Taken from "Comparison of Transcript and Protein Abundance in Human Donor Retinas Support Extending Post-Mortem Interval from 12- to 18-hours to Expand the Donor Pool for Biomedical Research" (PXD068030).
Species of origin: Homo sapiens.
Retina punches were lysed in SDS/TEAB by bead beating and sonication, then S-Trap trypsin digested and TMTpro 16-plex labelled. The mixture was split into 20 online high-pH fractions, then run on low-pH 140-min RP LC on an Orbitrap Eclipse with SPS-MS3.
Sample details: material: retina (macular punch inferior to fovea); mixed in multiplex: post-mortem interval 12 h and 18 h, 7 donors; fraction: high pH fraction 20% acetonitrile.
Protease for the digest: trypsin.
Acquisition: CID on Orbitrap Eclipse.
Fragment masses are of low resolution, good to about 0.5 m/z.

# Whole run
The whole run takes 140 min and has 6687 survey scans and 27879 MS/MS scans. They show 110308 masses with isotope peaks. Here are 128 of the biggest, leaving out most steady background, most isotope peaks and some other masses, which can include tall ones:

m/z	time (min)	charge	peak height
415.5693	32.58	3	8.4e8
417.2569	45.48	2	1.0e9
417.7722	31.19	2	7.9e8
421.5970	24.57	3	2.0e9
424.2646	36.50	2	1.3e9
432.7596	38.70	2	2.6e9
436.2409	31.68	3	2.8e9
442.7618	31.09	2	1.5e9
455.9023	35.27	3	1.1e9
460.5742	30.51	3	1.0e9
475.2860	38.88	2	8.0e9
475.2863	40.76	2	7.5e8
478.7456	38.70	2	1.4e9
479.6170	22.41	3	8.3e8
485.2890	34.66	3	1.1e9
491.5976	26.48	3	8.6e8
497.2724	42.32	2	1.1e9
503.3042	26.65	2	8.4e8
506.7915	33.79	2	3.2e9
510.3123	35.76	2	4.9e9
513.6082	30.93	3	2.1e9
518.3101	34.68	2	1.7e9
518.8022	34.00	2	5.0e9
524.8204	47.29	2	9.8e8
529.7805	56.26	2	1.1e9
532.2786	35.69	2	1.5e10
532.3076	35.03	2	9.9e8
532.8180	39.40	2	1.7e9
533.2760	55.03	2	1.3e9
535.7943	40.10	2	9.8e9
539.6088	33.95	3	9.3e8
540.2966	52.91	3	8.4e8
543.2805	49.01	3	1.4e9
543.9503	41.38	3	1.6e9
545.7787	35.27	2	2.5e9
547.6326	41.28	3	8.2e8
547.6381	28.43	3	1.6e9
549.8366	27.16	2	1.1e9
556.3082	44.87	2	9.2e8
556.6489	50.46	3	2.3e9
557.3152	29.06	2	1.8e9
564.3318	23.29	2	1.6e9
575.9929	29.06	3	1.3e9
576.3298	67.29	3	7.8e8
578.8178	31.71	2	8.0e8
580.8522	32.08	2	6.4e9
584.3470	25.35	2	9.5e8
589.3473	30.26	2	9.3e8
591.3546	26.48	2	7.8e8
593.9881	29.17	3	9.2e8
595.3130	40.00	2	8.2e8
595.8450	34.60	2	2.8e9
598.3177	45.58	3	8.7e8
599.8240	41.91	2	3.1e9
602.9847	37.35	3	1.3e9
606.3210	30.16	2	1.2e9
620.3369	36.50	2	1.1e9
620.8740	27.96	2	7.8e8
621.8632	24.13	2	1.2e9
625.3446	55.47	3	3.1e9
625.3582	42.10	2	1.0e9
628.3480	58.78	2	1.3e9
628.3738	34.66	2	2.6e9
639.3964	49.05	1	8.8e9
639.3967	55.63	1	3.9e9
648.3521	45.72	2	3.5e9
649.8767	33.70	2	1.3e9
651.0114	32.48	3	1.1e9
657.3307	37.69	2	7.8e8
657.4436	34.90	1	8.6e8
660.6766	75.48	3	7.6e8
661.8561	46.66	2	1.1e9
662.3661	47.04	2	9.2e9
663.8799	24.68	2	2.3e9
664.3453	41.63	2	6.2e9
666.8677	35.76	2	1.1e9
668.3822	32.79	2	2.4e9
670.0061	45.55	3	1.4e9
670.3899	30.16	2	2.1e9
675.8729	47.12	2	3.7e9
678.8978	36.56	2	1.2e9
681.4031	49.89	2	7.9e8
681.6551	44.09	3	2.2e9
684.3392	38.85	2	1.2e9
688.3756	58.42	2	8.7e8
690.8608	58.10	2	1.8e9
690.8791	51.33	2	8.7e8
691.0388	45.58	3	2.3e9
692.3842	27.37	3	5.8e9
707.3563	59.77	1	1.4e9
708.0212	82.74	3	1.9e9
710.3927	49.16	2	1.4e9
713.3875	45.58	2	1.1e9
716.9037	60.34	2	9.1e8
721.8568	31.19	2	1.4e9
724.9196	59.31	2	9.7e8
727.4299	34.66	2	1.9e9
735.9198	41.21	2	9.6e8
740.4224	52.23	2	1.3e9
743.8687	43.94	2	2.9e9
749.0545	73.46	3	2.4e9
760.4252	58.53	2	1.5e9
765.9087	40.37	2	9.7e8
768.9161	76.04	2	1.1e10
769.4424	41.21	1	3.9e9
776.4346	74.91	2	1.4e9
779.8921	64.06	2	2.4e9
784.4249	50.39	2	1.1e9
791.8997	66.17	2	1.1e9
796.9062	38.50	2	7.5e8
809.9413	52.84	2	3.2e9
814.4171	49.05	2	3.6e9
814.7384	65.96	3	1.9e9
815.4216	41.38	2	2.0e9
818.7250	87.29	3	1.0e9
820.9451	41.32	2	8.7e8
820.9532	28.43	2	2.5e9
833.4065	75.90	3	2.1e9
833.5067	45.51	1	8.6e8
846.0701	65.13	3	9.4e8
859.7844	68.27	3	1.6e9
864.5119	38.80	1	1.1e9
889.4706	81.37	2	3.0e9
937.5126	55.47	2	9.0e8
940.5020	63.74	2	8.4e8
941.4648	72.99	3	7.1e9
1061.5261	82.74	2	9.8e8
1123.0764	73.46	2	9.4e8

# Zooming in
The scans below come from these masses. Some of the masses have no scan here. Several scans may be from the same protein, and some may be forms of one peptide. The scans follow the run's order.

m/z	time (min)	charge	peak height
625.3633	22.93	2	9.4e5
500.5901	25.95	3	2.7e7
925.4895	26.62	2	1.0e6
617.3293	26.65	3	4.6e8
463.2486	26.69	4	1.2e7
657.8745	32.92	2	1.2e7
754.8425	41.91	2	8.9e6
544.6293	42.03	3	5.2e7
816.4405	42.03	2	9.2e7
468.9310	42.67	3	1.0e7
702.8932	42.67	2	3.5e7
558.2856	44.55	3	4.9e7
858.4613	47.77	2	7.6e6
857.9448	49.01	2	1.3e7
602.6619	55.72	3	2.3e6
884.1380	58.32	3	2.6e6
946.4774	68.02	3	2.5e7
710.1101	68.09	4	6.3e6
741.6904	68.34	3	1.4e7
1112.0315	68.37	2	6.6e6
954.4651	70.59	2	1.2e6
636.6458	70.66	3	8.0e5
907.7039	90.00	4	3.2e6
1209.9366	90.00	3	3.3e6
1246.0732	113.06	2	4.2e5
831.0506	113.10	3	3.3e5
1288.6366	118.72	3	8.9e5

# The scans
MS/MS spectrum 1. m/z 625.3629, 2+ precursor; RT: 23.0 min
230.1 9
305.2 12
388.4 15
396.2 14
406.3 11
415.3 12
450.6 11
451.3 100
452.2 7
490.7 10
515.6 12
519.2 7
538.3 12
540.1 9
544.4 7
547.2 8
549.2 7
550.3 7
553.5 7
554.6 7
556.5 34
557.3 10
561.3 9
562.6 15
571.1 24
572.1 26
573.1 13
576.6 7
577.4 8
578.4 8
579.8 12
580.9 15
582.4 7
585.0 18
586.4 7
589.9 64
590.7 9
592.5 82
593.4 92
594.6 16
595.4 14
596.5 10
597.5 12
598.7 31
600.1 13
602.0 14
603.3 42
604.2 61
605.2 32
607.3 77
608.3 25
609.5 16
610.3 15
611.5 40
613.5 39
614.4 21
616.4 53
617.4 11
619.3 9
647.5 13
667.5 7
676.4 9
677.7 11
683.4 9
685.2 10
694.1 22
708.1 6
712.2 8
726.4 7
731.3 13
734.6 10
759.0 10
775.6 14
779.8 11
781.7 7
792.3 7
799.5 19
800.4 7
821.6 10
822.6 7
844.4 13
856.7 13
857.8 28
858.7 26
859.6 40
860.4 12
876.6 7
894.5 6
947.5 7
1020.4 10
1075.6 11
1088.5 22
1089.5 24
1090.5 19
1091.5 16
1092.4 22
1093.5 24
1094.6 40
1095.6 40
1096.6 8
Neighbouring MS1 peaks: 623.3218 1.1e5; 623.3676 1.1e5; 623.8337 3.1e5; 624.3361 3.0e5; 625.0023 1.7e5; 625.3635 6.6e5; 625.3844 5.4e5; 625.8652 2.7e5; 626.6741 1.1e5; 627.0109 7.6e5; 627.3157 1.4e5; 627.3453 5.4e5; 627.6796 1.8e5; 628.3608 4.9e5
Possible identities: unidentified

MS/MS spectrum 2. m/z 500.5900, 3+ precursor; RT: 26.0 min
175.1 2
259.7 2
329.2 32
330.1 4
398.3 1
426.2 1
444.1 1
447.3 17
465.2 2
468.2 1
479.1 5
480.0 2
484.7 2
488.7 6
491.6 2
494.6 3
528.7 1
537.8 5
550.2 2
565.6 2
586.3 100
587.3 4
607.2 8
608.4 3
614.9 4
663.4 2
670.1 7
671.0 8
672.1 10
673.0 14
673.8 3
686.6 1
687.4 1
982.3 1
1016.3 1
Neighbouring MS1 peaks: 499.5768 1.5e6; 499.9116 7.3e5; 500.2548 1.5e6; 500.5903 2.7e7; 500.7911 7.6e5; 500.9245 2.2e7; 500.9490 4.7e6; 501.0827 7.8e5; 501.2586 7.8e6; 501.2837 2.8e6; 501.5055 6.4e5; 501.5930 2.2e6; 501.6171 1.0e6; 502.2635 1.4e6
Possible identities: {"[+304.2071]-GRPYDYN[+0.9840]GPR": 0.99}
Ions assigned: {"b(7)++": 586.3, "y(3)": 329.2, "b(5)++": 447.3, "y(5)": 607.2, "b(8)++": 614.9, "p-H2O+++": 494.6, "y(5) 13C": 608.4, "b(9)++": 663.4, "b(2)++": 259.7}

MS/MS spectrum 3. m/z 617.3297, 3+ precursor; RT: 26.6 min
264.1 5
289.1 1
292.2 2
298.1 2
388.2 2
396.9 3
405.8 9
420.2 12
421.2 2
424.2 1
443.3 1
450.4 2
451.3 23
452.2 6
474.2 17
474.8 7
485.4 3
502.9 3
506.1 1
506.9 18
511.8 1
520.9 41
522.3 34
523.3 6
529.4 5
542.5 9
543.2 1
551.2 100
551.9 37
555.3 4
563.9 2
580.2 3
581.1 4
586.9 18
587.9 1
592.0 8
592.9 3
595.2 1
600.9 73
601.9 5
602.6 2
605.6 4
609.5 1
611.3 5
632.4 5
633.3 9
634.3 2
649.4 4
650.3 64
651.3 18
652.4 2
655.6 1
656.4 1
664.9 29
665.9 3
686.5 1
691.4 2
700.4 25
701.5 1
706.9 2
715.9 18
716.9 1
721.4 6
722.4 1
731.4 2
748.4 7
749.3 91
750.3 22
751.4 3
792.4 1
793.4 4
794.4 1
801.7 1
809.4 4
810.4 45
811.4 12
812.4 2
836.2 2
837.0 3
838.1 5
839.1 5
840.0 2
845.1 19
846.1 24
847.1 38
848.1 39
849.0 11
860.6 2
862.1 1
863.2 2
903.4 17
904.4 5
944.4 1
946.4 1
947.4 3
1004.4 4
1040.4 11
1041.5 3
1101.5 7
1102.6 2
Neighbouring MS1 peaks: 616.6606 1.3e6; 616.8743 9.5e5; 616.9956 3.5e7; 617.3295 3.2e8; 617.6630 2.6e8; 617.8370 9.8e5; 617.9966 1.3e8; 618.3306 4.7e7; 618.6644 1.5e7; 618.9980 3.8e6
Possible identities: {"[+304.2071]-DTEVPGHC[+57.0215]QAK[+304.2071]": 0.99}
Ions assigned: {"y(7)++": 551.2, "b(4)": 749.3, "b(8)++ or y(8)++": 600.9, "y(3)": 650.3, "y(4)": 810.4, "b(7)++": 520.9, "y(2)": 522.3, "b(9)++": 664.9, "b(10)++": 700.4, "y(1)": 451.3, "b(4) 13C": 750.3, "y(10)++": 715.9, "y(3) 13C": 651.3, "y(5)++": 474.2, "b(6)": 903.4, "y(4) 13C": 811.4, "b(1)": 420.2, "b(7)": 1040.4, "y(3)-NH3": 633.3, "y(4)++": 405.8, "y(7)": 1101.5, "y(2) 13C": 523.3, "a(4)": 721.4, "b(6) 13C": 904.4, "y(4)-NH3": 793.4, "y(6)": 1004.4, "y(5)": 947.4, "y(6)++": 502.9, "b(7) 13C": 1041.5, "y(7) 13C": 1102.6, "y(3)-NH3 13C": 634.3, "b(1) 13C": 421.2, "y(4)-NH3 13C": 794.4}

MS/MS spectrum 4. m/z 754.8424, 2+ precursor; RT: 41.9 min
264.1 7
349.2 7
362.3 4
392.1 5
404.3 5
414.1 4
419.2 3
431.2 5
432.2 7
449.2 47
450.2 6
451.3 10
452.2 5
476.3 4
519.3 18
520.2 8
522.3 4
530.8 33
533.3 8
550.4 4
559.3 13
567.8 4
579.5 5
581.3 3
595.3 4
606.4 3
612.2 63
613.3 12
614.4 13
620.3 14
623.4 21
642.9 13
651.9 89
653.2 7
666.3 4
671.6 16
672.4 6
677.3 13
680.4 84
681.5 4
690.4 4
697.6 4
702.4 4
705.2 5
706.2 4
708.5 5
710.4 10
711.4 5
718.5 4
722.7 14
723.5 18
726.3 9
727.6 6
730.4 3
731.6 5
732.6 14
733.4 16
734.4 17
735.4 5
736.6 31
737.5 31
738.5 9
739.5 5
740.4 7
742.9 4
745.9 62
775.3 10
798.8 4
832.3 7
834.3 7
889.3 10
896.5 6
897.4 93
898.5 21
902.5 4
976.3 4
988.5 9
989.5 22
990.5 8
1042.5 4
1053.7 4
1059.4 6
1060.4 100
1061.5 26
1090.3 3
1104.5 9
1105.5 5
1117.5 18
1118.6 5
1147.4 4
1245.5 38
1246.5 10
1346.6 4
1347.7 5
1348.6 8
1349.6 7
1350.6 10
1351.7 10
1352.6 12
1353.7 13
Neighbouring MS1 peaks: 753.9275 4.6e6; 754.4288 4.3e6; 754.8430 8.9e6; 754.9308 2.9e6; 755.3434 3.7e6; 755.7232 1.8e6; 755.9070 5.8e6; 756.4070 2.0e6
Possible identities: {"[+304.2071]-GGGGSGGYYGQGGM": 0.99}
Ions assigned: {"b(9)": 1060.4, "b(8)": 897.4, "y(6)": 612.2, "p-H2O++": 745.9, "y(5)": 449.2, "b(11)": 1245.5, "b(9) 13C": 1061.5, "b(8) 13C": 898.5, "b(10)": 1117.5, "b(7)": 734.4, "b(5)": 620.3, "b(6)": 677.3, "y(6) 13C": 613.3, "y(9)": 889.3, "b(11) 13C": 1246.5, "y(7)": 775.3, "b(4)": 533.3, "y(8)": 832.3, "y(3)": 264.1, "y(5) 13C": 450.2, "y(4)": 392.1, "b(7) 13C": 735.4, "y(5)-H2O": 431.2, "b(10) 13C": 1118.6, "y(13)": 1147.4, "y(10)": 976.3, "b(1)": 362.3, "b(9)-H2O": 1042.5, "y(6)-NH3": 595.3, "b(3)": 476.3, "y(12)": 1090.3, "b(2)": 419.2}

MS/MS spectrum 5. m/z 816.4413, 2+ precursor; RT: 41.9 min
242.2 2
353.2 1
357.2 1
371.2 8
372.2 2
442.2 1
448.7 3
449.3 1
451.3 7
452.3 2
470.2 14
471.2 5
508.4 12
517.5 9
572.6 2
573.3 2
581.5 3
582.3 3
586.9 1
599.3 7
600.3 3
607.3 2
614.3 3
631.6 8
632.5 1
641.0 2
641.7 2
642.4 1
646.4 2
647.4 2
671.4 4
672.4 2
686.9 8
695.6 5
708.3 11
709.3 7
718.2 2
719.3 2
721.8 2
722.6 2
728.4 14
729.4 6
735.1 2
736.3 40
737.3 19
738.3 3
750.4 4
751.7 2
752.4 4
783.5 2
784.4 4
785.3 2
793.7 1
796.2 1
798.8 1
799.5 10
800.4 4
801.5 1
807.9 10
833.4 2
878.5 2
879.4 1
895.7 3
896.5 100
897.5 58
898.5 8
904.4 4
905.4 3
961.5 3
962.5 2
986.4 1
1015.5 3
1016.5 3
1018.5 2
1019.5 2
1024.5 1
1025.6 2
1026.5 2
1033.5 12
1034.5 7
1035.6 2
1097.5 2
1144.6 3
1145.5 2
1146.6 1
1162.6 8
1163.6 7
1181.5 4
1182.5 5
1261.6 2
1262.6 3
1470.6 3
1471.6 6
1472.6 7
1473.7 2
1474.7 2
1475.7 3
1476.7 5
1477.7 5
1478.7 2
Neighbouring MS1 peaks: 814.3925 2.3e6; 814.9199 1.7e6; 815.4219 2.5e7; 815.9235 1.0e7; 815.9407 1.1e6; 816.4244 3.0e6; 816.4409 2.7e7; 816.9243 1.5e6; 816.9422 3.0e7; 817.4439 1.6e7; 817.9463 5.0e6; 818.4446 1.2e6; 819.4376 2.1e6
Possible identities: {"[+42.0106]-SIQVEHPAGGYK[+304.2071]": 0.99}
Ions assigned: {"y(6)": 896.5, "y(6) 13C": 897.5, "b(6)": 736.3, "b(6) 13C": 737.3, "y(4)": 728.4, "b(4)": 470.2, "y(7)": 1033.5, "a(6)": 708.3, "y(5)": 799.5, "y(7)++": 517.5, "b(3)": 371.2, "y(8)": 1162.6, "y(1)": 451.3, "y(7) 13C": 1034.5, "b(5)": 599.3, "y(4) 13C": 729.4, "b(4) 13C": 471.2, "y(3)": 671.4, "b(8)": 904.4, "b(11)": 1181.5, "y(5) 13C": 800.4, "b(5) 13C": 600.3, "y(8)-H2O": 1144.6, "y(2)": 614.3, "b(9)": 961.5, "y(7)-H2O": 1015.5, "y(6)++": 448.7, "b(3) 13C": 372.2, "y(3) 13C": 672.4, "b(9) 13C": 962.5, "b(10)": 1018.5, "b(7)": 833.4}

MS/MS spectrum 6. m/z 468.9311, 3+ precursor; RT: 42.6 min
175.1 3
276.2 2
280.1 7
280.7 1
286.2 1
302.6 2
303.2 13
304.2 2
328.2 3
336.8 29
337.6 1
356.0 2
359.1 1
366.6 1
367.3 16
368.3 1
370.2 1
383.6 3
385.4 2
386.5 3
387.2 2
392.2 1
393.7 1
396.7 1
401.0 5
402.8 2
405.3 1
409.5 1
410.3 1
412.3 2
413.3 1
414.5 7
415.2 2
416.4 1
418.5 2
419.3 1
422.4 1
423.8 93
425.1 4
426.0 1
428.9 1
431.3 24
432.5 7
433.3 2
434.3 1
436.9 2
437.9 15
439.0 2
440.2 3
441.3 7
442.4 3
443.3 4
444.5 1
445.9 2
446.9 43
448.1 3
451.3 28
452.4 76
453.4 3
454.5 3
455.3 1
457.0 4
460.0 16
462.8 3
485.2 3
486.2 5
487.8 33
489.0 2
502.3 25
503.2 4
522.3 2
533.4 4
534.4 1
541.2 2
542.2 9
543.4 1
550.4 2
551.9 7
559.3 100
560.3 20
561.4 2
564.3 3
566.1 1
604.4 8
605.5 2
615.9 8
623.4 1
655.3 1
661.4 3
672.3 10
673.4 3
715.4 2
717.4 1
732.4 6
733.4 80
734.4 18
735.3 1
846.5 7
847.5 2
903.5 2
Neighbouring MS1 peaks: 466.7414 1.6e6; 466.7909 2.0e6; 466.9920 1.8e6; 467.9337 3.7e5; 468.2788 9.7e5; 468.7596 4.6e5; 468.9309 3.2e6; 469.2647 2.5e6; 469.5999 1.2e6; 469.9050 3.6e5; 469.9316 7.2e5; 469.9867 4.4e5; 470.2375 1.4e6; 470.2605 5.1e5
Possible identities: {"[+304.2071]-LDAELGAQQR": 0.99}
Ions assigned: {"y(5)": 559.3, "b(5)++": 423.8, "b(4)": 733.4, "b(6)++": 452.4, "b(7)++": 487.8, "y(6)++": 336.8, "y(4)": 502.3, "y(3)": 431.3, "y(5) 13C": 560.3, "b(4) 13C": 734.4, "b(4)++": 367.3, "y(2)": 303.2, "y(6)": 672.3, "y(5)-NH3": 542.2, "b(3)": 604.4, "b(9)++": 615.9, "b(8)++": 551.9, "y(5)++": 280.1, "b(5)": 846.5, "y(4) 13C": 503.2, "b(2)": 533.4, "y(6) 13C": 673.4, "y(1)": 175.1, "b(5) 13C": 847.5, "b(3) 13C": 605.5, "y(5)-NH3 13C": 543.4, "b(2) 13C": 534.4}

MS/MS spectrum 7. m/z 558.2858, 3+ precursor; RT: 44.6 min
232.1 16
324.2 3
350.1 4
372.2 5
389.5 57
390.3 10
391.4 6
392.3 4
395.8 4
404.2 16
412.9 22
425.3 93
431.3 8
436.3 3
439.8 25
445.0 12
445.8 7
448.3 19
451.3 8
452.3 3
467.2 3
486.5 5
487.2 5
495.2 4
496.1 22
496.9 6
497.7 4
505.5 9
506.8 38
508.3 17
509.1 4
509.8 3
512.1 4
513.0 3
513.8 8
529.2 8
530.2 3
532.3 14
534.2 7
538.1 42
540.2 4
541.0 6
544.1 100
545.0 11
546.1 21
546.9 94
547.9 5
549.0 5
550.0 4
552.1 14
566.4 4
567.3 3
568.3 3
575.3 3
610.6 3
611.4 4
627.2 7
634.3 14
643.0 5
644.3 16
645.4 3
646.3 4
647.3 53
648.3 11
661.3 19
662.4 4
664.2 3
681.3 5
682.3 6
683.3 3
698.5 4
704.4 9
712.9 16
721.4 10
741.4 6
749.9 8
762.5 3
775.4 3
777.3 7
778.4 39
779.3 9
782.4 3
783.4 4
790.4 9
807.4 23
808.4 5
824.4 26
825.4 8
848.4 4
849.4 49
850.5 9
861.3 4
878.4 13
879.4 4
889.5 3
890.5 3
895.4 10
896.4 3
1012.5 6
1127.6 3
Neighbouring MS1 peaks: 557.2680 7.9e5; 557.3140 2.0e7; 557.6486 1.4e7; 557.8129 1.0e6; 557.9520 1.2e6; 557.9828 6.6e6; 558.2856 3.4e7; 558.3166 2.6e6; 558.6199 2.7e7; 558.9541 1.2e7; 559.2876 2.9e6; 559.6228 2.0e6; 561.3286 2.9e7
Possible identities: {"[+304.2071]-TTRDATPS[+79.9663]RAGR": 0.50, "[+304.2071]-TTRDAT[+79.9663]PSRAGR": 0.10}
The site of the modification is ambiguous.
Ions assigned, taking the likeliest candidate: {"b(5)++": 425.3, "y(10)+++ or b(4)++": 389.5, "b(5)": 849.4, "b(4)": 778.4, "y(7)": 824.4, "y(7)++": 412.9, "y(8)++": 448.3, "y(2)": 232.1, "y(11)++": 634.3, "y(8)-NH3": 878.4, "y(8)": 895.4, "b(10)++": 721.4, "b(5) 13C": 850.5, "y(9)++": 505.5, "b(4) 13C": 779.3, "b(11)++": 749.9, "y(7) 13C": 825.4, "y(8)-NH3 13C": 879.4, "y(8) 13C": 896.4}

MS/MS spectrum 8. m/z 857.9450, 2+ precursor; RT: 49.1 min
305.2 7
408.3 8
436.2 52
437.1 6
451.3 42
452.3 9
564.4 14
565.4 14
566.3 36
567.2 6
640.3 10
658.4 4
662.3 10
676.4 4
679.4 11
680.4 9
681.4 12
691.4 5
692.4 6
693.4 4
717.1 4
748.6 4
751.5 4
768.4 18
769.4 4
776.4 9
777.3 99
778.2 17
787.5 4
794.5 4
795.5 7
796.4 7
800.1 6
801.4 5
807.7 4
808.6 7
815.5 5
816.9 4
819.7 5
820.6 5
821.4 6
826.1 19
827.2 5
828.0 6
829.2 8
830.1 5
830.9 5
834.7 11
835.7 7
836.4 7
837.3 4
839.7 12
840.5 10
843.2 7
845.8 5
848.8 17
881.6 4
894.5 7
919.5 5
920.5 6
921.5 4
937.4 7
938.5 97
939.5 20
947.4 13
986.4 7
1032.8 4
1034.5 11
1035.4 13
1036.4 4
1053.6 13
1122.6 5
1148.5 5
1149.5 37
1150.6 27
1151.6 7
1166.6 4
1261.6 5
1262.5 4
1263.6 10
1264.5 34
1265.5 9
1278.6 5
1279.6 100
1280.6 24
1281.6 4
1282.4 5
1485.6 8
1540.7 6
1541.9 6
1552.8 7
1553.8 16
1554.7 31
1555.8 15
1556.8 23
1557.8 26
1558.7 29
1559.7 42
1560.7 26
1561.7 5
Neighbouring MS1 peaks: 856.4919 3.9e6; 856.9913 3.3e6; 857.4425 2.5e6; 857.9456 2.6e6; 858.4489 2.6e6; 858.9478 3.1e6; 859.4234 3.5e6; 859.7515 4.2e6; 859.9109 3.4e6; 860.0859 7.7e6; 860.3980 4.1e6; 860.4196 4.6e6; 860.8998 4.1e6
Possible identities: {"[+304.2071]-MPEDGLSDDK[+304.2071]": 0.99}
Ions assigned: {"y(9)": 1279.6, "b(4)": 777.3, "y(6)": 938.5, "b(1)": 436.2, "y(1)": 451.3, "b(8)": 1149.5, "y(2)": 566.3, "b(9)": 1264.5, "b(8) 13C": 1150.6, "y(9) 13C": 1280.6, "y(6) 13C": 939.5, "y(4)": 768.4, "p-H2O++": 848.8, "b(4) 13C": 778.2, "b(6)": 947.4, "y(7)": 1053.6, "y(7)-H2O": 1035.4, "y(3)": 681.4, "b(7)": 1034.5, "b(3)": 662.3, "y(9)++": 640.3, "y(1) 13C": 452.3, "b(9) 13C": 1265.5, "a(1)": 408.3, "b(1) 13C": 437.1, "y(6)-H2O": 920.5, "y(2) 13C": 567.2, "a(6)": 919.5, "y(9)-H2O": 1261.6, "y(5)": 881.6, "y(4) 13C": 769.4}

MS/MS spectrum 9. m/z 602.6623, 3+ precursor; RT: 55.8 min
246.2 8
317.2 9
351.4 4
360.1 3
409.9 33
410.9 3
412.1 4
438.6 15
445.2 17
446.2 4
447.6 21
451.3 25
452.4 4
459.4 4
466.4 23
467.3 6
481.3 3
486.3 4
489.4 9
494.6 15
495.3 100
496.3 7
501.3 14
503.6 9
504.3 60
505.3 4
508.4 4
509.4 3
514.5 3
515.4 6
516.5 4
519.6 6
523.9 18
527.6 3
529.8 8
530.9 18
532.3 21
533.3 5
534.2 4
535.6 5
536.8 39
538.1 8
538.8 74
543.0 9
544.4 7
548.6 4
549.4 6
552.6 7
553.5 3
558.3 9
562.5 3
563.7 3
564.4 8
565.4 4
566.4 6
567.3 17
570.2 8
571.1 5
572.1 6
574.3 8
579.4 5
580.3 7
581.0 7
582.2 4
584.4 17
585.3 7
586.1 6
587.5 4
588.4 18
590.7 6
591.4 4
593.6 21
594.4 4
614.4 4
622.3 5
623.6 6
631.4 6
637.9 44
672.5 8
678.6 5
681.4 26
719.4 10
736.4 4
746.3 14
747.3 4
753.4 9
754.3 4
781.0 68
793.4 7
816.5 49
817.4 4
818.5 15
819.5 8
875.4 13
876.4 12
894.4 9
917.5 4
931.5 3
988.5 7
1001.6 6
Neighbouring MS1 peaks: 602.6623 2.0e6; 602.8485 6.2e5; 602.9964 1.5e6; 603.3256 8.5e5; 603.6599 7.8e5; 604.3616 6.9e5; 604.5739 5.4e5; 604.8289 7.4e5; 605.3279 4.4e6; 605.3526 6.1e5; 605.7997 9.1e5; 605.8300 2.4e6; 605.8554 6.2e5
Possible identities: {"[+304.2071]-AQSQVLEDVSQAAR": 0.99}
Ions assigned: {"b(12)++": 781.0, "b(2)": 504.3, "b(13)++": 816.5, "b(9)++": 637.9, "b(5)++": 409.9, "b(10)++": 681.4, "b(6)++": 466.4, "y(5)": 532.3, "b(8)++": 588.4, "b(7)++": 530.9, "y(4)": 445.2, "y(9)++": 494.6, "y(8)++": 438.6, "b(5)": 818.5, "y(7)": 746.3, "y(8)": 875.4, "b(4)": 719.4, "y(3)": 317.2, "y(2)": 246.2, "b(5) 13C": 819.5, "b(3)-NH3": 574.3, "y(9)": 988.5, "y(6)": 631.4, "y(5) 13C": 533.3, "y(4) 13C": 446.2, "y(7) 13C": 747.3, "b(2) 13C": 505.3, "b(6)": 931.5}

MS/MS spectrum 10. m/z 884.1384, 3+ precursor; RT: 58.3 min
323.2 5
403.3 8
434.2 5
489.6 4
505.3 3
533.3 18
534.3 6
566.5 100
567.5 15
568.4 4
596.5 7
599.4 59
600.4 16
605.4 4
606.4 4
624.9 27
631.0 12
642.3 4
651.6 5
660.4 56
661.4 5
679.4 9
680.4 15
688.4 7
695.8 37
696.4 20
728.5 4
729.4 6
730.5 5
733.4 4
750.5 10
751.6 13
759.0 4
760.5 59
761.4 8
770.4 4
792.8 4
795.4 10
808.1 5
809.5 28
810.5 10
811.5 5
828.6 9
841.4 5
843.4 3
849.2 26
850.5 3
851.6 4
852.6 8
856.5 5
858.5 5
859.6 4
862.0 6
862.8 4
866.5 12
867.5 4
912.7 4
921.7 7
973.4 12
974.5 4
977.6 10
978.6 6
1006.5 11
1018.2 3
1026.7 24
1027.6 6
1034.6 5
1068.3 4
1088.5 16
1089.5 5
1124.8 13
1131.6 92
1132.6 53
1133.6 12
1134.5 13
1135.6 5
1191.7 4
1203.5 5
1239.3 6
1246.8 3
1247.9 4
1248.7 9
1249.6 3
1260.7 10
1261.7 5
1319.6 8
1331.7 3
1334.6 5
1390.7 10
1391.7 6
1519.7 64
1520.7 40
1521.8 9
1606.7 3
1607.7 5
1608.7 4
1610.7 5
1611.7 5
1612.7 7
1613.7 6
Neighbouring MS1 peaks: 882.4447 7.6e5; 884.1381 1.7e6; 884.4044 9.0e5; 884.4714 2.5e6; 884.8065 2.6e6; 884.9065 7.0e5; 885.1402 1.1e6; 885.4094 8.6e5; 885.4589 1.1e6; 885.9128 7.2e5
Possible identities: {"[+304.2071]-TC[+57.0215]IAQQQGGAAEPGPAPIPVEVR": 0.99}
Ions assigned: {"y(11)++": 566.5, "y(11)": 1131.6, "b(12)": 1519.7, "b(12)++": 760.5, "y(5)": 599.4, "b(10)++": 660.4, "y(11) 13C": 1132.6, "b(12) 13C": 1520.7, "b(11)++": 695.8, "y(7)": 809.5, "b(9)++": 624.9, "b(18)++": 1026.7, "y(5) 13C": 600.4, "b(7)": 1134.5, "b(20)++": 1124.8, "b(12)-H2O++": 751.6, "y(12)++": 631.0, "b(6)": 1006.5, "y(7) 13C": 810.5, "y(9)": 977.6, "b(4) or y(16)-NH3++": 750.5, "y(12)": 1260.7, "b(11)": 1390.7, "b(3)": 679.4, "b(9)": 1248.7, "b(14)-H2O++": 828.6, "b(10)": 1319.6, "y(3)": 403.3, "y(9) 13C": 978.6, "b(11) 13C": 1391.7, "y(12) 13C": 1261.7, "b(7) 13C": 1135.6, "y(10)": 1034.6, "y(16)++": 759.0, "b(8)": 1191.7, "y(13)": 1331.7, "a(5)": 850.5, "b(9) 13C": 1249.6}

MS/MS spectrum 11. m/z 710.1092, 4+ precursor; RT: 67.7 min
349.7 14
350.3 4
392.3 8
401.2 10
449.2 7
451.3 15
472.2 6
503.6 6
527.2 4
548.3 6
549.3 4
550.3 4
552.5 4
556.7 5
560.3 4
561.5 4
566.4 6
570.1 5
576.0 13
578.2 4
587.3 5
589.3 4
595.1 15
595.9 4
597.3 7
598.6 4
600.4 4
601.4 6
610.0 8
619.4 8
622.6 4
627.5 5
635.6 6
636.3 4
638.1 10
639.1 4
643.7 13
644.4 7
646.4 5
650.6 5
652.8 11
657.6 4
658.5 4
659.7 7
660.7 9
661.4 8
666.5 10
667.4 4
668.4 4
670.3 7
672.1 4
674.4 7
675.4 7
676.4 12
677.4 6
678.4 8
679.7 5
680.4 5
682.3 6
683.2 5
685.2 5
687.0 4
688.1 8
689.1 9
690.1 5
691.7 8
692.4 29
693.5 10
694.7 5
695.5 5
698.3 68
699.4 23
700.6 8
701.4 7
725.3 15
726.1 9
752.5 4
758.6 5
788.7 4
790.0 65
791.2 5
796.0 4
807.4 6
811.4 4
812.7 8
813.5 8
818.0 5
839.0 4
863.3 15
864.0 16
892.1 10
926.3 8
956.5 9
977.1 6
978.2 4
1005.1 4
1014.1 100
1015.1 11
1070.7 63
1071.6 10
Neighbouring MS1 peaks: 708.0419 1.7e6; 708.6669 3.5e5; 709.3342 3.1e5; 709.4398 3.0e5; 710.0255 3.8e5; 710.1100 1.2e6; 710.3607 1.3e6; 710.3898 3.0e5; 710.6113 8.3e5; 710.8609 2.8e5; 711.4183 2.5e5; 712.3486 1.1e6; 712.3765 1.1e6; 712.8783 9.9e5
Possible identities: {"[+304.2071]-K[+304.2071]EDGTFYEFGEDIPEAPER": 0.99}
Ions assigned: {"b(12)++": 1014.1, "y(6)": 698.3, "b(8)++": 790.0, "b(13)++": 1070.7, "y(6) 13C": 699.4, "y(6)++": 349.7, "b(10)++": 892.1, "y(3)": 401.2, "b(11)++": 956.5, "y(4)": 472.2, "y(5)": 601.4, "y(7)": 811.4}

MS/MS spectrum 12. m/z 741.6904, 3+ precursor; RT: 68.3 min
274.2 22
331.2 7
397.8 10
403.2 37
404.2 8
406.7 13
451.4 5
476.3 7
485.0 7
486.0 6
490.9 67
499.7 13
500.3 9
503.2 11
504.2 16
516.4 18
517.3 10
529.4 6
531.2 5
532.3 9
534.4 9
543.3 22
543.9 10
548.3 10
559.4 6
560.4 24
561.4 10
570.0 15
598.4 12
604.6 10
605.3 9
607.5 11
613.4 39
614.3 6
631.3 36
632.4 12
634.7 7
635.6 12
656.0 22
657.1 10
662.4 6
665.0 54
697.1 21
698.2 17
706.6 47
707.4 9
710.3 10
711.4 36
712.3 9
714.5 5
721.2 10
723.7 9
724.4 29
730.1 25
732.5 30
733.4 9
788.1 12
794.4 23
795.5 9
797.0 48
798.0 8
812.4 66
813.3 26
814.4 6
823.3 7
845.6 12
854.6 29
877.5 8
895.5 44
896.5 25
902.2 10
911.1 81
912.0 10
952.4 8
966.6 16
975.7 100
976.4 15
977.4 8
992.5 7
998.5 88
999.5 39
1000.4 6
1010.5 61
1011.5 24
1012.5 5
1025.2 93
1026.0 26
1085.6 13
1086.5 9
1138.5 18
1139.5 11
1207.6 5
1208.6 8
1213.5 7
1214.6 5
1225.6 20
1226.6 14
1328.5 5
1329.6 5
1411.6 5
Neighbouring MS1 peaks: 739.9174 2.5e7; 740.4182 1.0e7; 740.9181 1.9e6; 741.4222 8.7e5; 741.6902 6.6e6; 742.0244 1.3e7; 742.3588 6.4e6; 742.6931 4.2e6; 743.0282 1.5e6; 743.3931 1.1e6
Possible identities: {"[+304.2071]-ENYTWSQDYTDLEVR": 0.99}
Ions assigned: {"b(13)++": 975.7, "b(14)++": 1025.2, "b(5)": 998.5, "b(12)++": 911.1, "b(4)": 812.4, "y(8)": 1010.5, "b(8)++": 665.0, "b(10)++": 797.0, "y(11)++": 706.6, "y(7) or y(14)++": 895.5, "b(5) 13C": 999.5, "y(10)++": 613.4, "y(3)": 403.2, "b(3)": 711.4, "y(5)": 631.3, "y(6)": 732.5, "b(11)++": 854.6, "b(4) 13C": 813.3, "y(8) 13C": 1011.5, "b(4)-H2O": 794.4, "b(8)-H2O++": 656.0, "y(2)": 274.2, "y(10)": 1225.6, "y(9)": 1138.5, "y(4)": 516.4, "b(13)-H2O++": 966.6, "y(9)++": 570.0, "y(10) 13C": 1226.6, "b(6)": 1085.6, "b(7)-H2O++": 598.4, "y(5) 13C": 632.4, "b(11)-H2O++": 845.6, "b(10)-H2O++": 788.1, "b(7)++": 607.5, "y(9) 13C": 1139.5, "b(2)": 548.3, "b(4)-H2O 13C": 795.5, "y(6) 13C": 733.4, "b(3) 13C": 712.3, "b(6) 13C": 1086.5, "y(3) 13C": 404.2, "y(7)-H2O": 877.5, "y(10)-NH3": 1208.6, "y(8)-H2O": 992.5, "b(7)": 1213.5, "b(7) 13C": 1214.6, "b(8)": 1328.5, "y(11)": 1411.6, "y(10)-H2O": 1207.6, "b(2)-NH3": 531.2, "b(8) 13C": 1329.6}

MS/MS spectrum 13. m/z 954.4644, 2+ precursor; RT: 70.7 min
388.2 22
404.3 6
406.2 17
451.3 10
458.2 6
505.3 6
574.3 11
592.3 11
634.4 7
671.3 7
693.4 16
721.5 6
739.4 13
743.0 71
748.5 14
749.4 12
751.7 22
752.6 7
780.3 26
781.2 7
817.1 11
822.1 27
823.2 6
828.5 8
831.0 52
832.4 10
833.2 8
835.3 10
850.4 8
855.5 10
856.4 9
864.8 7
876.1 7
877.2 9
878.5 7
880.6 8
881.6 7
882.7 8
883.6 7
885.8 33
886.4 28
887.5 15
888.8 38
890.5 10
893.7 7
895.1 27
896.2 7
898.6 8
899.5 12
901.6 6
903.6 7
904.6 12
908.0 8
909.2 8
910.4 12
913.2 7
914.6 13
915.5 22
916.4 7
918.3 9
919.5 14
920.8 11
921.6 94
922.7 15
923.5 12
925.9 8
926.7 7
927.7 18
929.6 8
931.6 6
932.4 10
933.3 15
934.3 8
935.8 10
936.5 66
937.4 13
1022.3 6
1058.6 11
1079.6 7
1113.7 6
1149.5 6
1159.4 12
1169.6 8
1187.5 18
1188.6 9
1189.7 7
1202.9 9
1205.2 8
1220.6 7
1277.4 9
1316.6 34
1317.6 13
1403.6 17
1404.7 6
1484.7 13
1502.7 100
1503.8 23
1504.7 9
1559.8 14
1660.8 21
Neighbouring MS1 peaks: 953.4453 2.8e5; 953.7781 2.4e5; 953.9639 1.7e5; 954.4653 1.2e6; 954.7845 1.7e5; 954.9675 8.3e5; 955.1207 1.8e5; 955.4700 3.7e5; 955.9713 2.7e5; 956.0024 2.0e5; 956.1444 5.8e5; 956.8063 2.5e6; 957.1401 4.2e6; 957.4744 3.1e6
Possible identities: {"[+304.2071]-VGDYFATEESVGTQT": 0.99}
Ions assigned: {"b(11)": 1502.7, "b(9)": 1316.6, "b(5)": 886.4, "b(11) 13C": 1503.8, "y(4)-H2O": 388.2, "b(13)": 1660.8, "b(8)": 1187.5, "b(10)": 1403.6, "y(4)": 406.2, "b(5) 13C": 887.5, "b(12)": 1559.8, "b(11)-H2O": 1484.7, "b(4)": 739.4, "b(9) 13C": 1317.6, "b(7)": 1058.6, "y(6)": 592.3, "y(8)-H2O": 832.4, "b(8) 13C": 1188.6, "y(8)": 850.4, "b(1)": 404.3, "y(10)": 1022.3, "b(10) 13C": 1404.7, "y(5)": 505.3}

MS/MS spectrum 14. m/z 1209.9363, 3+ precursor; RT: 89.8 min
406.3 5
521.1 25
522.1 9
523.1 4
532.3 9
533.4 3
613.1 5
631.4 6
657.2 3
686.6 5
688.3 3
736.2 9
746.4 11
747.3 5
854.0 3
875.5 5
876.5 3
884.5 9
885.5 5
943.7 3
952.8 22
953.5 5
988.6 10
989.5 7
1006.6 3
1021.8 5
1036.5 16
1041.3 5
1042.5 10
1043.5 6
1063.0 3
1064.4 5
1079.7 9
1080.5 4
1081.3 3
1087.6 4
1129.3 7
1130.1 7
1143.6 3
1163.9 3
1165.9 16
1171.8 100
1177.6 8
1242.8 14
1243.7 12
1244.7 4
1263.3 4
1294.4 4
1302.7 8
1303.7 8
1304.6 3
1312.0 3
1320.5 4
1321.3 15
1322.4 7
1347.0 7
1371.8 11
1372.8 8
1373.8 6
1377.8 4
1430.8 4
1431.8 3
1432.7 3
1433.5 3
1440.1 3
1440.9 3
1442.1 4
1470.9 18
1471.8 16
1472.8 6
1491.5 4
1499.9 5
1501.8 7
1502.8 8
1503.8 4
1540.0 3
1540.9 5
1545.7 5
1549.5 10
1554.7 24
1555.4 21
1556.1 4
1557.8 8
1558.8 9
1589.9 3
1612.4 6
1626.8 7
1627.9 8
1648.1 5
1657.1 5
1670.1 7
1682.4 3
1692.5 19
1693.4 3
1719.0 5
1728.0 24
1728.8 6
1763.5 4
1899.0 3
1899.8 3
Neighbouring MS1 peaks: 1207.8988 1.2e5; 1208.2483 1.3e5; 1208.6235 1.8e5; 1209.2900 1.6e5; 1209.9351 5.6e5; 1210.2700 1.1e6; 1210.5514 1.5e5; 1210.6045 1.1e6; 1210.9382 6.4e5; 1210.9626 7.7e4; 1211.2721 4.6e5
Relative to scan 9, this peptide measures about 1821.82 Da heavier. The peaks in common include that scan's y(5), y(7), y(8) and y(9).
Possible identities: {"[+304.2071]-TPQGPVSATVEVSS[+79.9663]PTGFAQSQVLEDVSQAAR": 0.90}
Ions assigned: {"y(30)-NH3++ or y(30)-H2O++": 1554.7, "b(12) or y(28)++": 1470.9, "y(19)++": 1036.5, "b(10)": 1242.8, "b(10) 13C": 1243.7, "b(11)": 1371.8, "y(7)": 746.4, "y(9)": 988.6, "b(8)": 1042.5, "y(5)": 532.3, "y(20)++": 1079.7, "b(12)++": 736.2, "b(6)": 884.5, "b(13) 13C": 1558.8, "y(12)": 1302.7, "p-H3PO4+++": 1177.6, "y(12) 13C": 1303.7, "b(14)-H3PO4 13C": 1627.9, "b(13)": 1557.8, "b(14)-H3PO4": 1626.8, "y(14)": 1501.8, "y(9) 13C": 989.5, "y(21)++": 1129.3, "b(8) 13C": 1043.5, "b(1)": 406.3, "y(8)": 875.5, "y(7) 13C": 747.3, "b(6) 13C": 885.5, "b(13)-NH3": 1540.9, "y(13)": 1430.8, "y(10)": 1087.6, "y(13) 13C": 1431.8, "y(5) 13C": 533.4, "y(8) 13C": 876.5, "b(9)": 1143.6}

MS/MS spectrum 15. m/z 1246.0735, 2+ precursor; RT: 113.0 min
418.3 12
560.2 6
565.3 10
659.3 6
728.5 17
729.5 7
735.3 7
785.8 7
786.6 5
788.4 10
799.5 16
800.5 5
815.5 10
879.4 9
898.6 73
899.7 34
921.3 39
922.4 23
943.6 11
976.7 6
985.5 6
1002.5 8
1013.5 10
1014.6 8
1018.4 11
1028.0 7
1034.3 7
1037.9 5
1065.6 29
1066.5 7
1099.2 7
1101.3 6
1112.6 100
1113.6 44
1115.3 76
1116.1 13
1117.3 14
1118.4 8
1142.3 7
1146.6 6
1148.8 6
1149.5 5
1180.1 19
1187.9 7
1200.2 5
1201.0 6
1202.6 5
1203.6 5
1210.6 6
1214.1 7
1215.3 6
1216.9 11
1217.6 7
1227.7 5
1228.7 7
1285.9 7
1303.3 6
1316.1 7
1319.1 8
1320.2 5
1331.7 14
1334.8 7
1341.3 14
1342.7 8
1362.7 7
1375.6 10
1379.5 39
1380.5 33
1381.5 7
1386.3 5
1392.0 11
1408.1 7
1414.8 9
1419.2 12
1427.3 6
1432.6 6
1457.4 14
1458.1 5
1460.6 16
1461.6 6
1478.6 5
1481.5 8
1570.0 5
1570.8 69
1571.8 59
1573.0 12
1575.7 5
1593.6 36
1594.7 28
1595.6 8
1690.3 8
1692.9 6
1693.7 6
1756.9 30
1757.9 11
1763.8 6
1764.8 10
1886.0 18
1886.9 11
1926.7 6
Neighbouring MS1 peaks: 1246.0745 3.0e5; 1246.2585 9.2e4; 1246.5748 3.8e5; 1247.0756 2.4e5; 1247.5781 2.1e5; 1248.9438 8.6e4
Possible identities: {"[+304.2071]-LFYAVDVDDDIWEDEVED": 0.99}
Ions assigned: {"b(7)": 1112.6, "b(5)": 898.6, "b(11)": 1570.8, "b(11) 13C": 1571.8, "b(7) 13C": 1113.6, "y(11)": 1379.5, "y(7)": 921.3, "y(13)": 1593.6, "b(5) 13C": 899.7, "y(11) 13C": 1380.5, "b(12)": 1756.9, "y(13) 13C": 1594.7, "y(7) 13C": 922.4, "b(13)": 1886.0, "b(3)": 728.5, "b(4)": 799.5, "y(12)-H2O": 1460.6, "b(1)": 418.3, "b(12) 13C": 1757.9, "b(13) 13C": 1886.9, "b(6)": 1013.5, "b(2)": 565.3, "b(9)": 1342.7, "b(6) 13C": 1014.6, "y(6)": 735.3, "b(3) 13C": 729.5, "y(8)": 1034.3, "y(16)": 1926.7, "y(15)": 1763.8, "y(12)-H2O 13C": 1461.6, "b(8)-NH3": 1210.6, "a(6)": 985.5, "y(9)": 1149.5, "b(4) 13C": 800.5, "y(13)-H2O": 1575.7, "y(12)": 1478.6, "b(8)": 1227.7}

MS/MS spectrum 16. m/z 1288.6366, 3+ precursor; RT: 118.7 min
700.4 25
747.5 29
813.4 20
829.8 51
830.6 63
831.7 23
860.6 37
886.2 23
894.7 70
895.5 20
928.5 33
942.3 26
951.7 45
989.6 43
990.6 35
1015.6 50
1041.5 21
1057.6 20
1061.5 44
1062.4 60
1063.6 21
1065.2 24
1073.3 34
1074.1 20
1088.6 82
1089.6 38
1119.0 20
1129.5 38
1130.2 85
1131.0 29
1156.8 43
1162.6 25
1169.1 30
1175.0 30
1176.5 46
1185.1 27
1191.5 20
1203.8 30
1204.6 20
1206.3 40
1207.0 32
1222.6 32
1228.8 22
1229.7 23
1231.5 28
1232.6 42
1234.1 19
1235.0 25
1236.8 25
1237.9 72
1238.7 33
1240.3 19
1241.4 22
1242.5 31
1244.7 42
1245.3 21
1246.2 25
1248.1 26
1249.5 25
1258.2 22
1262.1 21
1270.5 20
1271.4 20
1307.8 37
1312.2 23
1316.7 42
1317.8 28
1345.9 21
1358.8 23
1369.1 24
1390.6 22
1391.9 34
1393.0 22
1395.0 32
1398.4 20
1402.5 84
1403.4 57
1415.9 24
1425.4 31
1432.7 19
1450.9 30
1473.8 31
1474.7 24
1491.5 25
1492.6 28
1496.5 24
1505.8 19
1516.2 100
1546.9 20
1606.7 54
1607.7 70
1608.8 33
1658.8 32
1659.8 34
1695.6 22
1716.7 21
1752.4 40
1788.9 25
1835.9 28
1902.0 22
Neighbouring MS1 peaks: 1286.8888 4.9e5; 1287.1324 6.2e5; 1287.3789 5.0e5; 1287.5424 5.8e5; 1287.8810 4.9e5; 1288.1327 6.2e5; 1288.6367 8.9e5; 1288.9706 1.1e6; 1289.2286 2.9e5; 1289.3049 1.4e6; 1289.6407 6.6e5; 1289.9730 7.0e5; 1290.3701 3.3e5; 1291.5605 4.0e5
Possible identities: {"[+304.2071]-SLLELEVDLDNLELEDIDTTDINLDEDILDD": 0.90}
Ions assigned: {"b(24)++": 1516.2, "b(22)++": 1402.5, "b(7)": 1088.6, "b(19)++": 1237.9, "y(14)": 1606.7, "b(15)++": 1015.6, "y(9)": 1061.5, "b(6)": 989.6, "b(9)": 1316.7, "b(28)++": 1752.4, "b(17)++": 1129.5, "b(7) 13C": 1089.6, "b(5)": 860.6, "b(16)++": 1073.3, "b(12) 13C": 1659.8, "b(12)": 1658.8, "b(8)": 1203.8, "b(4)": 747.5, "y(13) 13C": 1492.6, "b(9) 13C": 1317.8, "y(13)": 1491.5, "b(27)++": 1695.6, "b(19)-H2O++": 1228.8, "y(12)": 1390.6, "b(21)++": 1345.9, "b(8) 13C": 1204.6}

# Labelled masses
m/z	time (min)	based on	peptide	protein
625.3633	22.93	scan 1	unknown	-
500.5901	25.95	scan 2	[+304.2071]-GRPYDYN[+0.9840]GPR	PDIA4
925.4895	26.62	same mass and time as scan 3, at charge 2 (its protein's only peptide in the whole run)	[+304.2071]-DTEVPGHC[+57.0215]QAK[+304.2071]	ROM1 (rests on one peptide)
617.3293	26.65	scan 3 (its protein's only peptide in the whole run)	[+304.2071]-DTEVPGHC[+57.0215]QAK[+304.2071]	ROM1 (rests on one peptide)
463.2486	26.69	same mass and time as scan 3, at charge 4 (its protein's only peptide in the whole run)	[+304.2071]-DTEVPGHC[+57.0215]QAK[+304.2071]	ROM1 (rests on one peptide)
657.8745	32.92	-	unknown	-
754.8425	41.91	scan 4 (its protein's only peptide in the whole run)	[+304.2071]-GGGGSGGYYGQGGM	HNRNPH3 (rests on one peptide)
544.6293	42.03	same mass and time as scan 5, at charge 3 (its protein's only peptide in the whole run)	[+42.0106]-SIQVEHPAGGYK[+304.2071]	RPE65 (rests on one peptide)
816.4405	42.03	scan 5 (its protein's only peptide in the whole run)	[+42.0106]-SIQVEHPAGGYK[+304.2071]	RPE65 (rests on one peptide)
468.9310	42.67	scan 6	[+304.2071]-LDAELGAQQR	SYNM
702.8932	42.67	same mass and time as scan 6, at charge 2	[+304.2071]-LDAELGAQQR	SYNM
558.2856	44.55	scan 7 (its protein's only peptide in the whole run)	[+304.2071]-TTRDATPS[+79.9663]RAGR (only a guess)	UMODL1, if the peptide is right (rests on one peptide)
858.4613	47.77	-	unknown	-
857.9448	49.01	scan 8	[+304.2071]-MPEDGLSDDK[+304.2071]	CALD1
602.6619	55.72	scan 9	[+304.2071]-AQSQVLEDVSQAAR	SYNM
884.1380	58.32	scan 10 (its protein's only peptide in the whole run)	[+304.2071]-TC[+57.0215]IAQQQGGAAEPGPAPIPVEVR	LRRC14 (rests on one peptide)
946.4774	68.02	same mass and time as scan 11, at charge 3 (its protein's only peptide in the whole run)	[+304.2071]-K[+304.2071]EDGTFYEFGEDIPEAPER	NARS1 (rests on one peptide)
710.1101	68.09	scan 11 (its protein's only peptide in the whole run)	[+304.2071]-K[+304.2071]EDGTFYEFGEDIPEAPER	NARS1 (rests on one peptide)
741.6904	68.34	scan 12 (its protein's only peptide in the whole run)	[+304.2071]-ENYTWSQDYTDLEVR	NUDCD3 (rests on one peptide)
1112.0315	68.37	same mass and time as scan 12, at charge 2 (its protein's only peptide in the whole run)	[+304.2071]-ENYTWSQDYTDLEVR	NUDCD3 (rests on one peptide)
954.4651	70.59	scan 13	[+304.2071]-VGDYFATEESVGTQT	SYNM
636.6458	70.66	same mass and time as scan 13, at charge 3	[+304.2071]-VGDYFATEESVGTQT	SYNM
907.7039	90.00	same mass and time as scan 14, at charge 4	[+304.2071]-TPQGPVSATVEVSS[+79.9663]PTGFAQSQVLEDVSQAAR	SYNM
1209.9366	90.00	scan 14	[+304.2071]-TPQGPVSATVEVSS[+79.9663]PTGFAQSQVLEDVSQAAR	SYNM
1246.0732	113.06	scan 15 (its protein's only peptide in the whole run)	[+304.2071]-LFYAVDVDDDIWEDEVED	RNF14 (rests on one peptide)
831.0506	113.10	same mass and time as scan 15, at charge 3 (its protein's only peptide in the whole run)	[+304.2071]-LFYAVDVDDDIWEDEVED	RNF14 (rests on one peptide)
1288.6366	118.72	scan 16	[+304.2071]-SLLELEVDLDNLELEDIDTTDINLDEDILDD	COPB2

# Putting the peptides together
- Scans 6, 9, 13 and 14: 4 peptides of Synemin (SYNM, O15061). These scans cover residues 109-118, 1094-1125 and 1246-1260 of its 1565 residues.